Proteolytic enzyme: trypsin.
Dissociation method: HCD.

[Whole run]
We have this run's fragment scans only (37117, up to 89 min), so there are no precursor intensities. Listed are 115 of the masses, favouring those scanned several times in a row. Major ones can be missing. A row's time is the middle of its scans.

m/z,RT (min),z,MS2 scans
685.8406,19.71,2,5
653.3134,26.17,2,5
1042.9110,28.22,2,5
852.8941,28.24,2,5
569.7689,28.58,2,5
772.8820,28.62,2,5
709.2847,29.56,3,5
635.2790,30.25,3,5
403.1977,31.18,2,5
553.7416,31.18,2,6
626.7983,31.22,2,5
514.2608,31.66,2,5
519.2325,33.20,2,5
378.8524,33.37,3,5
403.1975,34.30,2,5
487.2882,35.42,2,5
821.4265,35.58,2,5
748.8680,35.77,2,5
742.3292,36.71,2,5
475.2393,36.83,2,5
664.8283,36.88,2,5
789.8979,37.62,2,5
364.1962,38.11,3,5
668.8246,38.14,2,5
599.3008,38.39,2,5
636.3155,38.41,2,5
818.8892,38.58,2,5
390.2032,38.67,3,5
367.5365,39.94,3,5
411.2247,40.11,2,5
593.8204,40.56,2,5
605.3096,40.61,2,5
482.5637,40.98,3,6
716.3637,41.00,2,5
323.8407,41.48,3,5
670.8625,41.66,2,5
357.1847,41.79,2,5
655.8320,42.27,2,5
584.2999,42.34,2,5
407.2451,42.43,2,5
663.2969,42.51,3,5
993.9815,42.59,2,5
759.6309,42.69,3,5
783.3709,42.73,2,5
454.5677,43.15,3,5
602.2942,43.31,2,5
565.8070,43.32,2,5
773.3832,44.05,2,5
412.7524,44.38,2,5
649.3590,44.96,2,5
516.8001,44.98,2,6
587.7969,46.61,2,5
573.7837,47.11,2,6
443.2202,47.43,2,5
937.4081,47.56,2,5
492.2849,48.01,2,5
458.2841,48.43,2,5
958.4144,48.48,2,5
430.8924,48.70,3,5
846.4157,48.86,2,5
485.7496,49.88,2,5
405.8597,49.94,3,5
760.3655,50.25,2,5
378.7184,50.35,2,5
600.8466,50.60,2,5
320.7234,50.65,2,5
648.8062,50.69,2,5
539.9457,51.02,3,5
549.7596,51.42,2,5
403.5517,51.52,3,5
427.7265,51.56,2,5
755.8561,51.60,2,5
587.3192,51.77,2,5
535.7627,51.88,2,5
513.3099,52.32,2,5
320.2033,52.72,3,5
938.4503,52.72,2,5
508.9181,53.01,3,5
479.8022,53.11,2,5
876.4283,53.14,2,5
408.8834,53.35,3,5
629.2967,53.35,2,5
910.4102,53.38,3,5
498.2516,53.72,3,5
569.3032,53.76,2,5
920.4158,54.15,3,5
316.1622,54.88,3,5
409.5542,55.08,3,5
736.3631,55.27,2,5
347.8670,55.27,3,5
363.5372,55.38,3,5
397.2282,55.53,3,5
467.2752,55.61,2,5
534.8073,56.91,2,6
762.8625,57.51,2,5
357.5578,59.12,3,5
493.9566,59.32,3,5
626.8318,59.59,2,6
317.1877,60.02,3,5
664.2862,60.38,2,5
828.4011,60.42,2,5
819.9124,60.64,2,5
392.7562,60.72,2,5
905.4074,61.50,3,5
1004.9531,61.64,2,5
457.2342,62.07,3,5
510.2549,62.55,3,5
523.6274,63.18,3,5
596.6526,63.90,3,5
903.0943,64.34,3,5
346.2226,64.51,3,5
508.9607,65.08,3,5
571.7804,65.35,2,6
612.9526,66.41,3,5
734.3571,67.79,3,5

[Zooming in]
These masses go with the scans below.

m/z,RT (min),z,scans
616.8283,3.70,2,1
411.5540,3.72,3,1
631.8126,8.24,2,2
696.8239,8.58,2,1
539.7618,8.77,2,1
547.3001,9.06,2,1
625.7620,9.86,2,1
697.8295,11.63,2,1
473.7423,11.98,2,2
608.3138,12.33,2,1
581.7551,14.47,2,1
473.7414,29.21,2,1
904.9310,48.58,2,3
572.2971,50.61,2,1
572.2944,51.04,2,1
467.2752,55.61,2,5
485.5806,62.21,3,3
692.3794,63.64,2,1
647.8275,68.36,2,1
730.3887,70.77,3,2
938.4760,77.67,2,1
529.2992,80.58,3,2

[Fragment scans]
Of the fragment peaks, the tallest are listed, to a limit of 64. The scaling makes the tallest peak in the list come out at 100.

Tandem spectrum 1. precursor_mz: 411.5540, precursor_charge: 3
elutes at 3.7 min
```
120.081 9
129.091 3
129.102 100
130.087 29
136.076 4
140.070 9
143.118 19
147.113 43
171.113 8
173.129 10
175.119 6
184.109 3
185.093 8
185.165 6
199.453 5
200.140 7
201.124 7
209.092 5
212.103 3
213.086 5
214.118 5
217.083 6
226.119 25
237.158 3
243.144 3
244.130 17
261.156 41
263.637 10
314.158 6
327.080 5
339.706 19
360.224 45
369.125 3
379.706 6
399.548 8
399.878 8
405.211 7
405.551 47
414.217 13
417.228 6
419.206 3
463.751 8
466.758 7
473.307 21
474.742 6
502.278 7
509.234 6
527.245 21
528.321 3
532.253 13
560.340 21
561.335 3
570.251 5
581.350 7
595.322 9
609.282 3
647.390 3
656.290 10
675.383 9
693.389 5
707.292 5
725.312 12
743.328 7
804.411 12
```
Fragment assignments:
129.102	y1-H2O
405.551	prec-H2O^3
360.224	y3
147.113	y1
261.156	y2
130.087	y1-NH3
527.245	b5-NH3
473.307	y4
560.340	y5
244.130	y2-NH3
804.411	y7
173.129	internal-SL-CO
656.290	b6-NH3
263.637	b5-H2O^2
200.140	internal-AK
743.328	b7-NH3
466.758	y8^2
201.124	internal-SL
502.278	y9^2
217.083	internal-ES
214.118	internal-VN
213.086	b2-NH3
212.103	b2-H2O
243.144	y2-H2O
237.158	y4^2
Top hit: QTAKDESLVNK, 99%

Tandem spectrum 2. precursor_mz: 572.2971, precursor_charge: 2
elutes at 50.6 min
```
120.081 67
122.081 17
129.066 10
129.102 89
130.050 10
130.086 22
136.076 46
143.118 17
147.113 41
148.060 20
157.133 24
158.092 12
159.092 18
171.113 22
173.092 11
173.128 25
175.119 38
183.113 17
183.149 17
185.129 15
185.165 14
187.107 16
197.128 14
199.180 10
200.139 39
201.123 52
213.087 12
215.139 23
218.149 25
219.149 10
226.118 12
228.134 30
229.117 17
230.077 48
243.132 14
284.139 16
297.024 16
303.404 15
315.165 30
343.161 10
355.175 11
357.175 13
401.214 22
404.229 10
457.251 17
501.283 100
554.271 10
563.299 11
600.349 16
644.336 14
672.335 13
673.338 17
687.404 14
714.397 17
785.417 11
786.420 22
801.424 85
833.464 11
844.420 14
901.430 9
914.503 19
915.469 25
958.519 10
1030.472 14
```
Fragment assignments:
501.283	y4
129.102	y1-H2O
801.424	y7
201.123	y2-NH3
230.077	b3
147.113	y1
200.139	y2-H2O
315.165	a4
218.149	y2
130.086	y1-NH3
401.214	y7^2
914.503	y8
159.092	imm. W
714.397	y6
600.349	y5
355.175	internal-PWA
404.229	y3
343.161	b4
Top hit: GGDISNVPWAK, 99%

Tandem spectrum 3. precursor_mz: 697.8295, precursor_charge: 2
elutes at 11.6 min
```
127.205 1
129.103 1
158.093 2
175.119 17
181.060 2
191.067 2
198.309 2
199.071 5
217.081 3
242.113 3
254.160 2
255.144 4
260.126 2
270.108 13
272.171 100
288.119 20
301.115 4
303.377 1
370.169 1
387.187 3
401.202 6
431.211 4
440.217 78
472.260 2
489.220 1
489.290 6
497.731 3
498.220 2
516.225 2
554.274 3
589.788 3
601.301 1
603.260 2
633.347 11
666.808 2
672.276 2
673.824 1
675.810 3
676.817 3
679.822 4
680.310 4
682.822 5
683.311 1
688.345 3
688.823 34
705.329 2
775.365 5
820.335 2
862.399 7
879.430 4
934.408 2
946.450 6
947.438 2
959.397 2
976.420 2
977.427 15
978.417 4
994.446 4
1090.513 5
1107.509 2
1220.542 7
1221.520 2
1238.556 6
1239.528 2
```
Fragment assignments:
440.217	y8^2
688.823	prec-H2O^2
288.119	b3
175.119	y1
977.427	y9-NH3
270.108	b3-H2O
1220.542	b12
862.399	y8-NH3
489.290	y4
401.202	b4
1090.513	y10-NH3
199.071	b2-H2O
775.365	y7-NH3
994.446	y9
431.211	y8-H2O^2
879.430	y8
589.788	y11^2
554.274	y10^2
497.731	y9^2
688.345	y6-NH3
217.081	b2
387.187	internal-SALD
472.260	y4-NH3
672.276	b7-H2O
516.225	b5
603.260	b6
498.220	b5-H2O
158.093	y1-NH3
260.126	a3
489.220	y9-NH3^2
601.301	y5-NH3
Top hit: [Acetyl]-SSALDSSSETGRR, 99%

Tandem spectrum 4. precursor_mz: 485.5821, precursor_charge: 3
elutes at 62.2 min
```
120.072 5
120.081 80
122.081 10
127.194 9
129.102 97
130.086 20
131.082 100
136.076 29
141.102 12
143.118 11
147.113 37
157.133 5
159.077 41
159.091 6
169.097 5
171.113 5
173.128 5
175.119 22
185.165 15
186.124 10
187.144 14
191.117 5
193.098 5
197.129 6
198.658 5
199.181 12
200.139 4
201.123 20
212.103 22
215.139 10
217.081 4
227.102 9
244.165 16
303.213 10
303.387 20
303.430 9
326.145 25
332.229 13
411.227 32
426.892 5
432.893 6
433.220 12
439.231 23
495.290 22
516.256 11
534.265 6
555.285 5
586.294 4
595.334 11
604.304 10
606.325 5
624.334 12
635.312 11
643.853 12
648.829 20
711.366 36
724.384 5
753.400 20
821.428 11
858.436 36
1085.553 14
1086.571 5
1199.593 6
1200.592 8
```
Fragment assignments:
131.082	a2
129.102	y1-H2O
120.081	imm. F
159.077	b2
147.113	y1
858.436	y7
711.366	y6
136.076	imm. Y
326.145	internal-PNN
439.231	internal-PNNL
495.290	y4
212.103	internal-PN
130.086	y1-NH3
648.829	y11^2
1085.553	y9
332.229	y3
141.102	internal-AP-CO
624.334	y5
186.124	internal-GK
432.893	y11^3
1199.593	y10
606.325	y5-H2O
169.097	internal-AP
217.081	internal-SE
586.294	internal-PNNLF
Top hit: SAPNNLFSEYGKK, 99%

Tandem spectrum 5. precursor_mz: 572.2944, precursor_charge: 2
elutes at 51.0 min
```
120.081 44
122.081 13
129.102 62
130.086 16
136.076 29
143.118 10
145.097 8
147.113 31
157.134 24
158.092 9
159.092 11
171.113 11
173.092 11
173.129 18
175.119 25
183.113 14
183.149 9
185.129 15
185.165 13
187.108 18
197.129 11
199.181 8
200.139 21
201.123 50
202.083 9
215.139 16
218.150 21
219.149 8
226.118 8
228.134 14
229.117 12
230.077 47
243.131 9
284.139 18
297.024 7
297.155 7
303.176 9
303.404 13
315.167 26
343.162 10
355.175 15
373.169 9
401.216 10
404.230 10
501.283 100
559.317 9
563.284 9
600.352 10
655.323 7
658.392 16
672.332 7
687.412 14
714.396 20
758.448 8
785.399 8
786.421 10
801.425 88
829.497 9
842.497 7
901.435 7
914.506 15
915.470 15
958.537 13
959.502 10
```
Same precursor as scan 2 and at about the same time. Shared peaks include that scan's y2, y3, y4, y5, y6, y7, y7^2 and y8.
Fragment assignments:
501.283	y4
801.425	y7
129.102	y1-H2O
201.123	y2-NH3
230.077	b3
147.113	y1
315.167	a4
200.139	y2-H2O
218.150	y2
714.396	y6
284.139	internal-PW
130.086	y1-NH3
355.175	internal-PWA
914.506	y8
229.117	internal-DI
159.092	imm. W
197.129	internal-VP
600.352	y5
401.216	y7^2
404.230	y3
343.162	b4
202.083	a3
563.284	prec-H2O^2
373.169	internal-GDIS
Top hit: GGDISNVPWAK, 99%

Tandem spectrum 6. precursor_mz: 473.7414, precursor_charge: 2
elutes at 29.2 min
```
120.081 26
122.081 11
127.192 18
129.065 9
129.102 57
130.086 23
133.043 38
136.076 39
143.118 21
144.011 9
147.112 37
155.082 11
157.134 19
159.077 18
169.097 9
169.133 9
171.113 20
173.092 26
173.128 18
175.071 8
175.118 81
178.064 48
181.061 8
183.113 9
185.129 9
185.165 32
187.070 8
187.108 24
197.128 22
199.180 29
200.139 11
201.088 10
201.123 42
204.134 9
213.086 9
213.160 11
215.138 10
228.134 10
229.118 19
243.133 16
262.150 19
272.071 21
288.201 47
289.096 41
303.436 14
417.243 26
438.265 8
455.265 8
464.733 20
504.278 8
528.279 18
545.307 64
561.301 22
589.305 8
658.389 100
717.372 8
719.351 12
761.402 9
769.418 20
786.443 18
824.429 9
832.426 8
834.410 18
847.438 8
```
Fragment assignments:
658.389	y5
175.118	y1
545.307	y4
288.201	y2
289.096	b2
133.043	a1
417.243	y3
272.071	b2-NH3
464.733	prec-H2O^2
769.418	y6-NH3
528.279	y4-NH3
786.443	y6
Top hit: C[Carbamidomethyl]QLQEIR, 99%

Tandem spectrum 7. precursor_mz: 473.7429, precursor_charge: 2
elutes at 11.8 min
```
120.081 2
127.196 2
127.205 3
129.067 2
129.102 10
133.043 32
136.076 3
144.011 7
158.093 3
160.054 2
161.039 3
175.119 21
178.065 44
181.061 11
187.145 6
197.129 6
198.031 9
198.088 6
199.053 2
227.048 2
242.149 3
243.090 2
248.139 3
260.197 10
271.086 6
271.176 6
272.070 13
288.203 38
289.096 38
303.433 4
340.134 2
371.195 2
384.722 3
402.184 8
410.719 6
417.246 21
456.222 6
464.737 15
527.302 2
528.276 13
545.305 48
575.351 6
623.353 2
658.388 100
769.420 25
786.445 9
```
The same precursor as scan 6, but 17 min earlier. Recurring here: that scan's b2, y1, y2, y3, y4, y5 and y6.
Fragment assignments:
658.388	y5
545.305	y4
288.203	y2
289.096	b2
133.043	a1
769.420	y6-NH3
417.246	y3
175.119	y1
464.737	prec-H2O^2
528.276	y4-NH3
272.070	b2-NH3
786.445	y6
402.184	b3
271.086	b2-H2O
271.176	y2-NH3
384.722	y6-H2O^2
158.093	y1-NH3
242.149	internal-QL
371.195	internal-LQE
Top hit: C[Carbamidomethyl]QLQEIR, 99%

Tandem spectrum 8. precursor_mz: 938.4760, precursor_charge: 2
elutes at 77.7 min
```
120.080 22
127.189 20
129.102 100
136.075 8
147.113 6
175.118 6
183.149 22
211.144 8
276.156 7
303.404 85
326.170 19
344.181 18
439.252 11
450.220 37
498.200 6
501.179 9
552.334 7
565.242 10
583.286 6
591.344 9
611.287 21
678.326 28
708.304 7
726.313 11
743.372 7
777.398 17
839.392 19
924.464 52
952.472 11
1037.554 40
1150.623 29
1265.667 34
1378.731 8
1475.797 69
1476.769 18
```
Fragment assignments:
129.102	y1-H2O
1475.797	y13
924.464	y8
1037.554	y9
450.220	y4
1265.667	y11
1150.623	y10
678.326	y6
120.080	imm. F
183.149	internal-PL-CO
611.287	b5
326.170	internal-PLD
839.392	b7
777.398	y7
726.313	b6
439.252	internal-PLDI
952.472	b8
565.242	y5
1378.731	y12
211.144	internal-PL
276.156	y2
708.304	b6-H2O
552.334	internal-PLDII
147.113	y1
498.200	b4
583.286	a5
Top hit: C[Pyro-carbamidomethyl]EKPLDIIFVLDSSEK, 70%

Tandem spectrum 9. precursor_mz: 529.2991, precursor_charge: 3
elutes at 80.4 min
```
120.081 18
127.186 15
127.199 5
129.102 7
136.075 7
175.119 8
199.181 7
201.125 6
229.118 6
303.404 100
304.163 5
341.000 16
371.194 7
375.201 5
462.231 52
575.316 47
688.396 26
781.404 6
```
Fragment assignments:
462.231	y4
575.316	y5
688.396	y6
175.119	y1
371.194	b4
229.118	internal-LD
201.125	internal-LS
781.404	b8-H2O
375.201	y3
304.163	y2
Top hit: AALDILDSVLLSAER, 99%

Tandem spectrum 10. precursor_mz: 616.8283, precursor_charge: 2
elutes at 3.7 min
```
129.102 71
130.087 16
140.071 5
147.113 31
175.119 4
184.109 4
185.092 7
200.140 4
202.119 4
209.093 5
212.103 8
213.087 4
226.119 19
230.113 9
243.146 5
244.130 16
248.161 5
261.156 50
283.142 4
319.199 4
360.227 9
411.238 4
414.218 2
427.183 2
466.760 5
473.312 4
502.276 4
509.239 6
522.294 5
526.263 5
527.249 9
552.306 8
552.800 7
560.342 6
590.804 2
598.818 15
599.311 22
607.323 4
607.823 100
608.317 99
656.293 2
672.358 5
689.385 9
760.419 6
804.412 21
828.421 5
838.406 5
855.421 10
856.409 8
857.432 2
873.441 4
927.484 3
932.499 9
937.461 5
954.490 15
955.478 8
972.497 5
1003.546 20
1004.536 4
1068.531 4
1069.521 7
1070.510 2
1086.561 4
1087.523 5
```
Same neutral mass as scan 1, at another charge and at about the same time. The peaks in common include that scan's y1, y2, y3, y4, y5, y7, y8^2 and y9^2.
Fragment assignments:
607.823	prec-H2O^2
608.317	prec-NH3^2
129.102	y1-H2O
261.156	y2
147.113	y1
804.412	y7
1003.546	y9
244.130	y2-NH3
130.087	y1-NH3
954.490	b9-H2O
855.421	b8-H2O
932.499	y8
360.227	y3
230.113	b2
689.385	y6
527.249	b5-NH3
856.409	b8-NH3
212.103	b2-H2O
955.478	b9-NH3
1069.521	b10-NH3
552.800	y10^2
560.342	y5
672.358	y6-NH3
243.146	y2-H2O
466.760	y8^2
972.497	b9
526.263	b5-H2O
502.276	y9^2
213.087	b2-NH3
473.312	y4
202.119	a2
873.441	b8
411.238	b4-H2O
200.140	internal-AK
1068.531	b10-H2O
283.142	b3-H2O
1086.561	b10
656.293	b6-NH3
Top hit: QTAKDESLVNK, 99%

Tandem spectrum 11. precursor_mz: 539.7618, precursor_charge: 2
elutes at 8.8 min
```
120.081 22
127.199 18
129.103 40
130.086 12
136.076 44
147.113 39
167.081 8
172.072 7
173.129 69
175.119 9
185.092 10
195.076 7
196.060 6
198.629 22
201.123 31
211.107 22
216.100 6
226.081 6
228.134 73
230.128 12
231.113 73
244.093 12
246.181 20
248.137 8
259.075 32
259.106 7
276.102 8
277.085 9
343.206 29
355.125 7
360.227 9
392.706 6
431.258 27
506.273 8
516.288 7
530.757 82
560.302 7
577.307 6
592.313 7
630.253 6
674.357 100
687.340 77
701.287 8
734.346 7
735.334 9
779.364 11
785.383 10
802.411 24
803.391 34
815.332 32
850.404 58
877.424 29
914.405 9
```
Fragment assignments:
674.357	y6
530.757	prec-H2O^2
129.103	y1-H2O
147.113	y1
803.391	y7
815.332	b7-H2O
431.258	y4
120.081	imm. F
246.181	y2
130.086	y1-NH3
785.383	y7-H2O
914.405	b8-H2O
360.227	y3
248.137	a2
701.287	b6-H2O
560.302	y5
259.106	b2-NH3
630.253	b5-H2O
Top hit: QFENEANVK, 99%

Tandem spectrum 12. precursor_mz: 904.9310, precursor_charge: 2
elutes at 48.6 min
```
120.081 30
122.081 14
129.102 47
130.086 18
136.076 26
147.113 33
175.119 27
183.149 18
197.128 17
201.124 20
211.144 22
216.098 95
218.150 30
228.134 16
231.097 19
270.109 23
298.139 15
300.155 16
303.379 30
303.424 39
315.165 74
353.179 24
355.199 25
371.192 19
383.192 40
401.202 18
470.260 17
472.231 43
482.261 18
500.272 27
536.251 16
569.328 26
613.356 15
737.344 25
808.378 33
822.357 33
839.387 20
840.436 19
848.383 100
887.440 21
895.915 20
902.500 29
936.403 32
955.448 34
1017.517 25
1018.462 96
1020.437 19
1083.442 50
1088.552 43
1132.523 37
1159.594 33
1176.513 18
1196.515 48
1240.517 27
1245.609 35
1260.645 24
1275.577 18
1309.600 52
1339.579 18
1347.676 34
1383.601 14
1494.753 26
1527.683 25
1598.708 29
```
Fragment assignments:
848.383	y16^2
216.098	internal-AGS
129.102	y1-H2O
955.448	y8
808.378	y7
147.113	y1
120.081	imm. F
218.150	y2
1598.708	y15
1527.683	y14
737.344	y6
211.144	b2
895.915	prec-H2O^2
201.124	y2-NH3
839.387	y16-H2O^2
183.149	a2
130.086	y1-NH3
1383.601	y12
Top hit: IPAGSGENQFAFNEEAK, 99%

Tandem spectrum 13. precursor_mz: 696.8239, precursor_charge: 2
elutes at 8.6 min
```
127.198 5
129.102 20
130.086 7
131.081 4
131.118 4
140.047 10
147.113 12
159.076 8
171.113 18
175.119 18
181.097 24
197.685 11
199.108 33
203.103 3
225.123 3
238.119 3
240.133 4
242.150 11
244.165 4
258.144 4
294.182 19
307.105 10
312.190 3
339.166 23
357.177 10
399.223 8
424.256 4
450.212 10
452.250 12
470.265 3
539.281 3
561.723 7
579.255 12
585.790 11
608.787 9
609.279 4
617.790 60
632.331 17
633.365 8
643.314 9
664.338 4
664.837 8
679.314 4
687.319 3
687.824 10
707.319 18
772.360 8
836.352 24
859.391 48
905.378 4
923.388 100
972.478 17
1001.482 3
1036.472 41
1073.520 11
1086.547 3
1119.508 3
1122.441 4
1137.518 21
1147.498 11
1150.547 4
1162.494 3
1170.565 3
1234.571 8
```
Fragment assignments:
923.388	y7
617.790	y10^2
859.391	y7-CH4SO
1036.472	y8
199.108	internal-PT
836.352	y6
181.097	internal-PT-H2O
339.166	b4-H2O
1137.518	y9
294.182	internal-PTI-H2O
175.119	y1
707.319	y5
171.113	internal-PT-CO
972.478	y8-CH4SO
452.250	b5-H2O
579.255	y4
585.790	y10-CH4SO^2
1073.520	y9-CH4SO
357.177	b4
450.212	y3
687.824	prec-H2O^2
608.787	y10-H2O^2
643.314	y5-CH4SO
159.076	b2
399.223	internal-SPTI
772.360	y6-CH4SO
1234.571	y10
905.378	y7-H2O
131.081	a2
609.279	y10-NH3^2
238.119	b3-H2O
312.190	internal-PTI
539.281	b6-H2O
1119.508	y9-H2O
470.265	b5
Top hit: ASPTISEQEM[Oxidation]QR, 99%

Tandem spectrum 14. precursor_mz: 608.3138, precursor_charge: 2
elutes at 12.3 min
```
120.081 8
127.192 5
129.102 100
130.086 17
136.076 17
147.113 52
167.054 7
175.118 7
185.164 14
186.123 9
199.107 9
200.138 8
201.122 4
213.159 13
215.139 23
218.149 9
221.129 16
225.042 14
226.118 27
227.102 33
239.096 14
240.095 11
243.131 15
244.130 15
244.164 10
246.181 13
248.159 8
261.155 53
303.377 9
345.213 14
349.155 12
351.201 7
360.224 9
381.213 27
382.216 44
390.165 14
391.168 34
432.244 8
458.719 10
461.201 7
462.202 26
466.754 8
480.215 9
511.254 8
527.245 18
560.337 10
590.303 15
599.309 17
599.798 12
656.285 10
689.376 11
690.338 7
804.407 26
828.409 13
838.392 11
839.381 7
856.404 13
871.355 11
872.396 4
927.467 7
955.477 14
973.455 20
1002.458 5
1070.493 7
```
Against scan 1, the neutral mass is about 17.03 Da lighter. Recurring here: scan 1's y1, y2, y3, y5, y7 and y8^2.
Fragment assignments:
129.102	y1-H2O
261.155	y2
147.113	y1
804.407	y7
527.245	b5
130.086	y1-NH3
599.309	prec-H2O^2
244.130	y2-NH3
955.477	b9
828.409	a8
856.404	b8
599.798	prec-NH3^2
838.392	b8-H2O
689.376	y6
656.285	b6
560.337	y5
360.224	y3
466.754	y8^2
839.381	b8-NH3
Top hit: [Gln->pyro-Glu]-QTAKDESLVNK, 99%

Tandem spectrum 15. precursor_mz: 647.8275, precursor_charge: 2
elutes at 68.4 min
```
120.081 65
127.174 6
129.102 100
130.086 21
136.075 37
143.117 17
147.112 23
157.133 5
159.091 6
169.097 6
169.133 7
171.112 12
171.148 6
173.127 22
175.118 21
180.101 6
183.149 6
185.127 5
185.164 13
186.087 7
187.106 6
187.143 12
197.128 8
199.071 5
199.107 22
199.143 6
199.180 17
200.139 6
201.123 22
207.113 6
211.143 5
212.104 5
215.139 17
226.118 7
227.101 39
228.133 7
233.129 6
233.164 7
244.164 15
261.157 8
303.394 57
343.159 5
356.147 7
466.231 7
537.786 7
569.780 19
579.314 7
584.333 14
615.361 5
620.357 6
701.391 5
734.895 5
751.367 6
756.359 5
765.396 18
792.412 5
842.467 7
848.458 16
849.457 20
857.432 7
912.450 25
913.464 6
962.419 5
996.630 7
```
Fragment assignments:
129.102	a2
120.081	imm. F
147.112	y1
130.086	y1-NH3
569.780	y9^2
765.396	y6
848.458	y7-CH4SO
579.314	y5
466.231	y4
537.786	y9-CH4SO^2
159.091	imm. W
701.391	y6-CH4SO
Top hit: GVPEFWLTAM[Oxidation]K, 99%

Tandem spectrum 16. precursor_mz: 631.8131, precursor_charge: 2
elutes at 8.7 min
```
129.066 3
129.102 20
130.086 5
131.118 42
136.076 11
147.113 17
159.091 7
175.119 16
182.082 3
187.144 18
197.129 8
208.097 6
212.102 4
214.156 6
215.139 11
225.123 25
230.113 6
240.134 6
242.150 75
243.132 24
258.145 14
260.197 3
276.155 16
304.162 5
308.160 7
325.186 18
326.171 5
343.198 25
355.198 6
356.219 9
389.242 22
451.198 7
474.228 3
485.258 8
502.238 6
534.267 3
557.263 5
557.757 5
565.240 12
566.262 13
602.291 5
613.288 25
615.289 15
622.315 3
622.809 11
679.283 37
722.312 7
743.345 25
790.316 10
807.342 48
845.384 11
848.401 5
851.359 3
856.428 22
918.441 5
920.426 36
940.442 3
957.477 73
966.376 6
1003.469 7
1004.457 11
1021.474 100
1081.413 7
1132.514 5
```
Fragment assignments:
1021.474	y8
242.150	b2
957.477	y8-CH4SO
807.342	y6
679.283	y5
920.426	y7
343.198	b3
743.345	y6-CH4SO
225.123	b2-NH3
856.428	y7-CH4SO
187.144	internal-TL-CO
325.186	b3-H2O
175.119	y1
615.289	y5-CH4SO
566.262	y9-H2O^2
565.240	y4
622.809	prec-H2O^2
215.139	internal-TL
790.316	y6-NH3
197.129	internal-TL-H2O
1003.469	y8-H2O
451.198	y3
214.156	a2
230.113	internal-QT
502.238	y8-H2O^2
1132.514	y9-NH3
304.162	y2
326.171	b3-NH3
212.102	internal-QT-H2O
Top hit: LQTLQNNM[Oxidation]ER, 99%

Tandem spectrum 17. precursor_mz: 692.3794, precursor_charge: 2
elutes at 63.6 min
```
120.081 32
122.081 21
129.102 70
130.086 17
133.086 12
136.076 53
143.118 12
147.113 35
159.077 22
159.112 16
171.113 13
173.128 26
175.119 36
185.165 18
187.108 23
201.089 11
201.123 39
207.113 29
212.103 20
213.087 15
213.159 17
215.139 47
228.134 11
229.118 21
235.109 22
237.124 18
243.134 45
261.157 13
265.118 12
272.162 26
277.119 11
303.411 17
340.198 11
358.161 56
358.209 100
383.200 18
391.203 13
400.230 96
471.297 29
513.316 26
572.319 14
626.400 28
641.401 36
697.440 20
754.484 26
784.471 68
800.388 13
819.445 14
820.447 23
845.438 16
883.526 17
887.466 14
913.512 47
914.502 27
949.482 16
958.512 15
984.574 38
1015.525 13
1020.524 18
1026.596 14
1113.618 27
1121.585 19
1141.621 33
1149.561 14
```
Fragment assignments:
400.230	y3
784.471	y7
358.161	b3
913.512	y8
215.139	a2
243.134	b2
175.119	y1
1141.621	y10
626.400	y5
513.316	y4
697.440	y6
383.200	y3-NH3
1026.596	y9
Top hit: LEDLESALIPQR, 99%
Further peaks fit a co-eluting peptide: TGLETEIGILPNK (2+), giving y1 147.113, b2 159.077, y2 261.157, b3 272.162, y3 358.209, y4 471.297, y6 641.401, y7 754.484, y8 883.526, y9 984.574, y10 1113.618

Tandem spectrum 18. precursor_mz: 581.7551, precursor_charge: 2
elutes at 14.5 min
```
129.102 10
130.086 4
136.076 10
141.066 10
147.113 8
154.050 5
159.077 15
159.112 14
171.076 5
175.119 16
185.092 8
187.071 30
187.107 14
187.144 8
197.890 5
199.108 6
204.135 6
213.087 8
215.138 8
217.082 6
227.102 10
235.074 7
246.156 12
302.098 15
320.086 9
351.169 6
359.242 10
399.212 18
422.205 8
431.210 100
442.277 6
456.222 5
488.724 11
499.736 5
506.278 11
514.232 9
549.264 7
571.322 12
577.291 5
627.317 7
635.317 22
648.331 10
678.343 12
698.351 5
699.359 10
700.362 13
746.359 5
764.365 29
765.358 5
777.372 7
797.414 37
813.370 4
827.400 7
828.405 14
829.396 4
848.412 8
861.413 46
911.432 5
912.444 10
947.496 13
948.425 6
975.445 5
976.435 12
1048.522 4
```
Fragment assignments:
431.210	y7^2
861.413	y7
797.414	y7-CH4SO
187.071	b2
764.365	y6
635.317	y5
399.212	y7-CH4SO^2
175.119	y1
302.098	b3
159.077	a2
700.362	y6-CH4SO
976.435	y8
246.156	y2
571.322	y5-CH4SO
506.278	y4
488.724	y8^2
359.242	y3
227.102	internal-PE
912.444	y8-CH4SO
422.205	y7-H2O^2
213.087	internal-DP
185.092	internal-DP-CO
199.108	internal-PE-CO
442.277	y4-CH4SO
Top hit: ADDPEEM[Oxidation]IAR, 99%

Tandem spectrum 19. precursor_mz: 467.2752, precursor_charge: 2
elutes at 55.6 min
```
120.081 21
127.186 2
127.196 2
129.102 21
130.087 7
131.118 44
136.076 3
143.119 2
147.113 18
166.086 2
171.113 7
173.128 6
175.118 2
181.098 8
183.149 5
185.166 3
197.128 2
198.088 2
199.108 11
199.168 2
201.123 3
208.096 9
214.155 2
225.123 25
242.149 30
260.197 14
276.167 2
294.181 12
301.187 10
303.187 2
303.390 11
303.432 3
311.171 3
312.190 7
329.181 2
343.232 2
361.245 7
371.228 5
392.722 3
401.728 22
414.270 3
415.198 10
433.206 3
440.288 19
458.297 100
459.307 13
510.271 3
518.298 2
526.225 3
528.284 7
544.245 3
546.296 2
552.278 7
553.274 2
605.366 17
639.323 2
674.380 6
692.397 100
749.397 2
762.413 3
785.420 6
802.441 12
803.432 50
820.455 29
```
Fragment assignments:
458.297	y4
692.397	y6
803.432	y7-NH3
242.149	b2
820.455	y7
225.123	b2-NH3
401.728	y7-H2O^2
120.081	imm. F
129.102	y1-H2O
440.288	y4-H2O
147.113	y1
605.366	y5
260.197	y2
802.441	y7-H2O
294.181	y5-H2O^2
199.108	internal-PT
301.187	a3
181.098	internal-PT-H2O
130.087	y1-NH3
171.113	internal-PT-CO
312.190	internal-PTL
361.245	y3
433.206	internal-SFPT
311.171	b3-H2O
214.155	a2
329.181	b3
303.187	y5^2
343.232	y3-H2O
Top hit: IQSFPTLK, 99%

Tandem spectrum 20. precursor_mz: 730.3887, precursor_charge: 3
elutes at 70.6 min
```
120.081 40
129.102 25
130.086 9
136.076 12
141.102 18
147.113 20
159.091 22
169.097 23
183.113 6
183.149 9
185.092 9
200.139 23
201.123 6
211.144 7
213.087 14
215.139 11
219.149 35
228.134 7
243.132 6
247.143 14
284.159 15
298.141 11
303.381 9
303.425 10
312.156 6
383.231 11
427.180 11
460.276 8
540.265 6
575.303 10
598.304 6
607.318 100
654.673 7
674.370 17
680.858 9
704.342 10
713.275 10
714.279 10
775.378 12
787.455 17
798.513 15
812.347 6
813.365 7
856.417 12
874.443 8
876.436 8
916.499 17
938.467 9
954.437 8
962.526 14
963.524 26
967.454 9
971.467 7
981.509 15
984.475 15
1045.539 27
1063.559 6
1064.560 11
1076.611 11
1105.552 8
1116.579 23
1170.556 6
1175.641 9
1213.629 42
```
Fragment assignments: no ion series assigned
Top hit: no peptide assigned

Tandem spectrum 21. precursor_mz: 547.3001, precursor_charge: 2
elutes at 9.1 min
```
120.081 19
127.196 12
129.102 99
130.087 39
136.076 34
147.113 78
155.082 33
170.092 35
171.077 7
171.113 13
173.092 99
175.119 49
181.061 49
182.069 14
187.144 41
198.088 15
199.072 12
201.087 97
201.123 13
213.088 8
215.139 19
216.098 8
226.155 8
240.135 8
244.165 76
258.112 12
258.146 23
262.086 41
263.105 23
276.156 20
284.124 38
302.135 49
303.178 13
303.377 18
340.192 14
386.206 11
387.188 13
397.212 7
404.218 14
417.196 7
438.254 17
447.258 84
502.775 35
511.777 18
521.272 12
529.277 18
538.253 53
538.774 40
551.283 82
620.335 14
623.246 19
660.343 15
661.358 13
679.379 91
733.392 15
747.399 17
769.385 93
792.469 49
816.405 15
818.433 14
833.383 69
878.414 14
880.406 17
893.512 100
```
Fragment assignments:
893.512	y7
173.092	a2
129.102	y1-H2O
201.087	b2
679.379	y5
447.258	y7^2
551.283	y4
147.113	y1
792.469	y6
302.135	b3
187.144	internal-TL-CO
130.087	y1-NH3
284.124	b3-H2O
502.775	y8-H2O^2
258.146	y2-H2O
276.156	y2
215.139	internal-TL
120.081	imm. F
511.777	y8^2
438.254	y7-H2O^2
340.192	y5^2
404.218	y3
387.188	y3-NH3
386.206	y3-H2O
397.212	b4-H2O
Top hit: AETLKFQEK, 99%

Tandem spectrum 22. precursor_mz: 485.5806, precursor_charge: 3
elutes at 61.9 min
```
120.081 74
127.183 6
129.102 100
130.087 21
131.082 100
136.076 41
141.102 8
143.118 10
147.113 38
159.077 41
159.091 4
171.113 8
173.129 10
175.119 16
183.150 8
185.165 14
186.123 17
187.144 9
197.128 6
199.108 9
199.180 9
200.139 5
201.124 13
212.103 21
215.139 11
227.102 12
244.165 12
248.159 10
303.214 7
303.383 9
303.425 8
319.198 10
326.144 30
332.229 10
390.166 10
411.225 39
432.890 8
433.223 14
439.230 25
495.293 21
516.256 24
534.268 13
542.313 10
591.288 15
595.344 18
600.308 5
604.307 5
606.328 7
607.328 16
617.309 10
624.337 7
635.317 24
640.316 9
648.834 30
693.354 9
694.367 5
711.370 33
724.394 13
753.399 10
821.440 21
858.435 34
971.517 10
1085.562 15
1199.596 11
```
The same precursor as scan 4 and at about the same time. Recurring here: that scan's y4, y5, y6, y7, y9, y10, y11^2 and y11^3.
Fragment assignments:
131.082	a2
129.102	y1-H2O
120.081	imm. F
136.076	imm. Y
159.077	b2
147.113	y1
858.435	y7
711.370	y6
326.144	internal-PNN
648.834	y11^2
439.230	internal-PNNL
130.087	y1-NH3
495.293	y4
212.103	internal-PN
186.123	internal-GK
1085.562	y9
1199.596	y10
332.229	y3
971.517	y8
693.354	y6-H2O
640.316	y11-NH3^2
432.890	y11^3
606.328	y5-H2O
624.337	y5
600.308	y10^2
Top hit: SAPNNLFSEYGKK, 99%

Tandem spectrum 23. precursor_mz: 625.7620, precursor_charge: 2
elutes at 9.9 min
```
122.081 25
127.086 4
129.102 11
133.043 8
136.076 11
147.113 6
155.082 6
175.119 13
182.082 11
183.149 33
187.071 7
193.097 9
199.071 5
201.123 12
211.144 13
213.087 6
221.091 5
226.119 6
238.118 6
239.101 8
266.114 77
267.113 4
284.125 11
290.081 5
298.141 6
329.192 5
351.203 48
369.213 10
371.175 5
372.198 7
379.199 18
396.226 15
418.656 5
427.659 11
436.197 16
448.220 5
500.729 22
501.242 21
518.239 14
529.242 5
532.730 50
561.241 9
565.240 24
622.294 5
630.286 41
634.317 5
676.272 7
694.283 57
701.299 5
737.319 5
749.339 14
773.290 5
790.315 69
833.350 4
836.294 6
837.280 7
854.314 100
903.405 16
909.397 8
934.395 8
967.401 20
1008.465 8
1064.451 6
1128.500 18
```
Fragment assignments:
854.314	y6
266.114	b3-H2O
790.315	y6-CH4SO
694.283	y5
532.730	y8^2
630.286	y5-CH4SO
183.149	internal-PL-CO
565.240	y4
500.729	y8-CH4SO^2
501.242	y4-CH4SO
967.401	y7
379.199	b4-H2O
903.405	y7-CH4SO
436.197	y3
175.119	y1
211.144	internal-PL
284.125	b3
427.659	y6^2
561.241	y9^2
133.043	imm. C(cam)
187.071	b2
372.198	y3-CH4SO
837.280	y6-NH3
676.272	y5-H2O
155.082	internal-GP
1064.451	y8
529.242	y9-CH4SO^2
371.175	internal-PLC[Carbamidomethyl]
418.656	y6-H2O^2
290.081	internal-C[Carbamidomethyl]E
127.086	internal-GP-CO
Top hit: EGPLC[Carbamidomethyl]EENM[Oxidation]R, 99%

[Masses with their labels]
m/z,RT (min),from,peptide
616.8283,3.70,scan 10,QTAKDESLVNK
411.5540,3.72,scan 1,QTAKDESLVNK
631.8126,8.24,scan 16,LQTLQNNM[Oxidation]ER
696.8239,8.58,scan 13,ASPTISEQEM[Oxidation]QR
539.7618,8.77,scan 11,QFENEANVK
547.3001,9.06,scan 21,AETLKFQEK
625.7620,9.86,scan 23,EGPLC[Carbamidomethyl]EENM[Oxidation]R
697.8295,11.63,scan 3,[Acetyl]-SSALDSSSETGRR
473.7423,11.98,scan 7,C[Carbamidomethyl]QLQEIR
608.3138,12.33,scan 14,[Gln->pyro-Glu]-QTAKDESLVNK
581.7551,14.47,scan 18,ADDPEEM[Oxidation]IAR
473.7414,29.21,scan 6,C[Carbamidomethyl]QLQEIR
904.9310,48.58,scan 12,IPAGSGENQFAFNEEAK
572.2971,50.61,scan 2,GGDISNVPWAK
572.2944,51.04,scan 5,GGDISNVPWAK
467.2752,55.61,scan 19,IQSFPTLK
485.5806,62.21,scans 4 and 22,SAPNNLFSEYGKK
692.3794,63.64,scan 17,LEDLESALIPQR
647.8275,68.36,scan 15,GVPEFWLTAM[Oxidation]K
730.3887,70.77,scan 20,not assigned
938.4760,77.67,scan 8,C[Pyro-carbamidomethyl]EKPLDIIFVLDSSEK (uncertain)
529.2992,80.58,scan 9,AALDILDSVLLSAER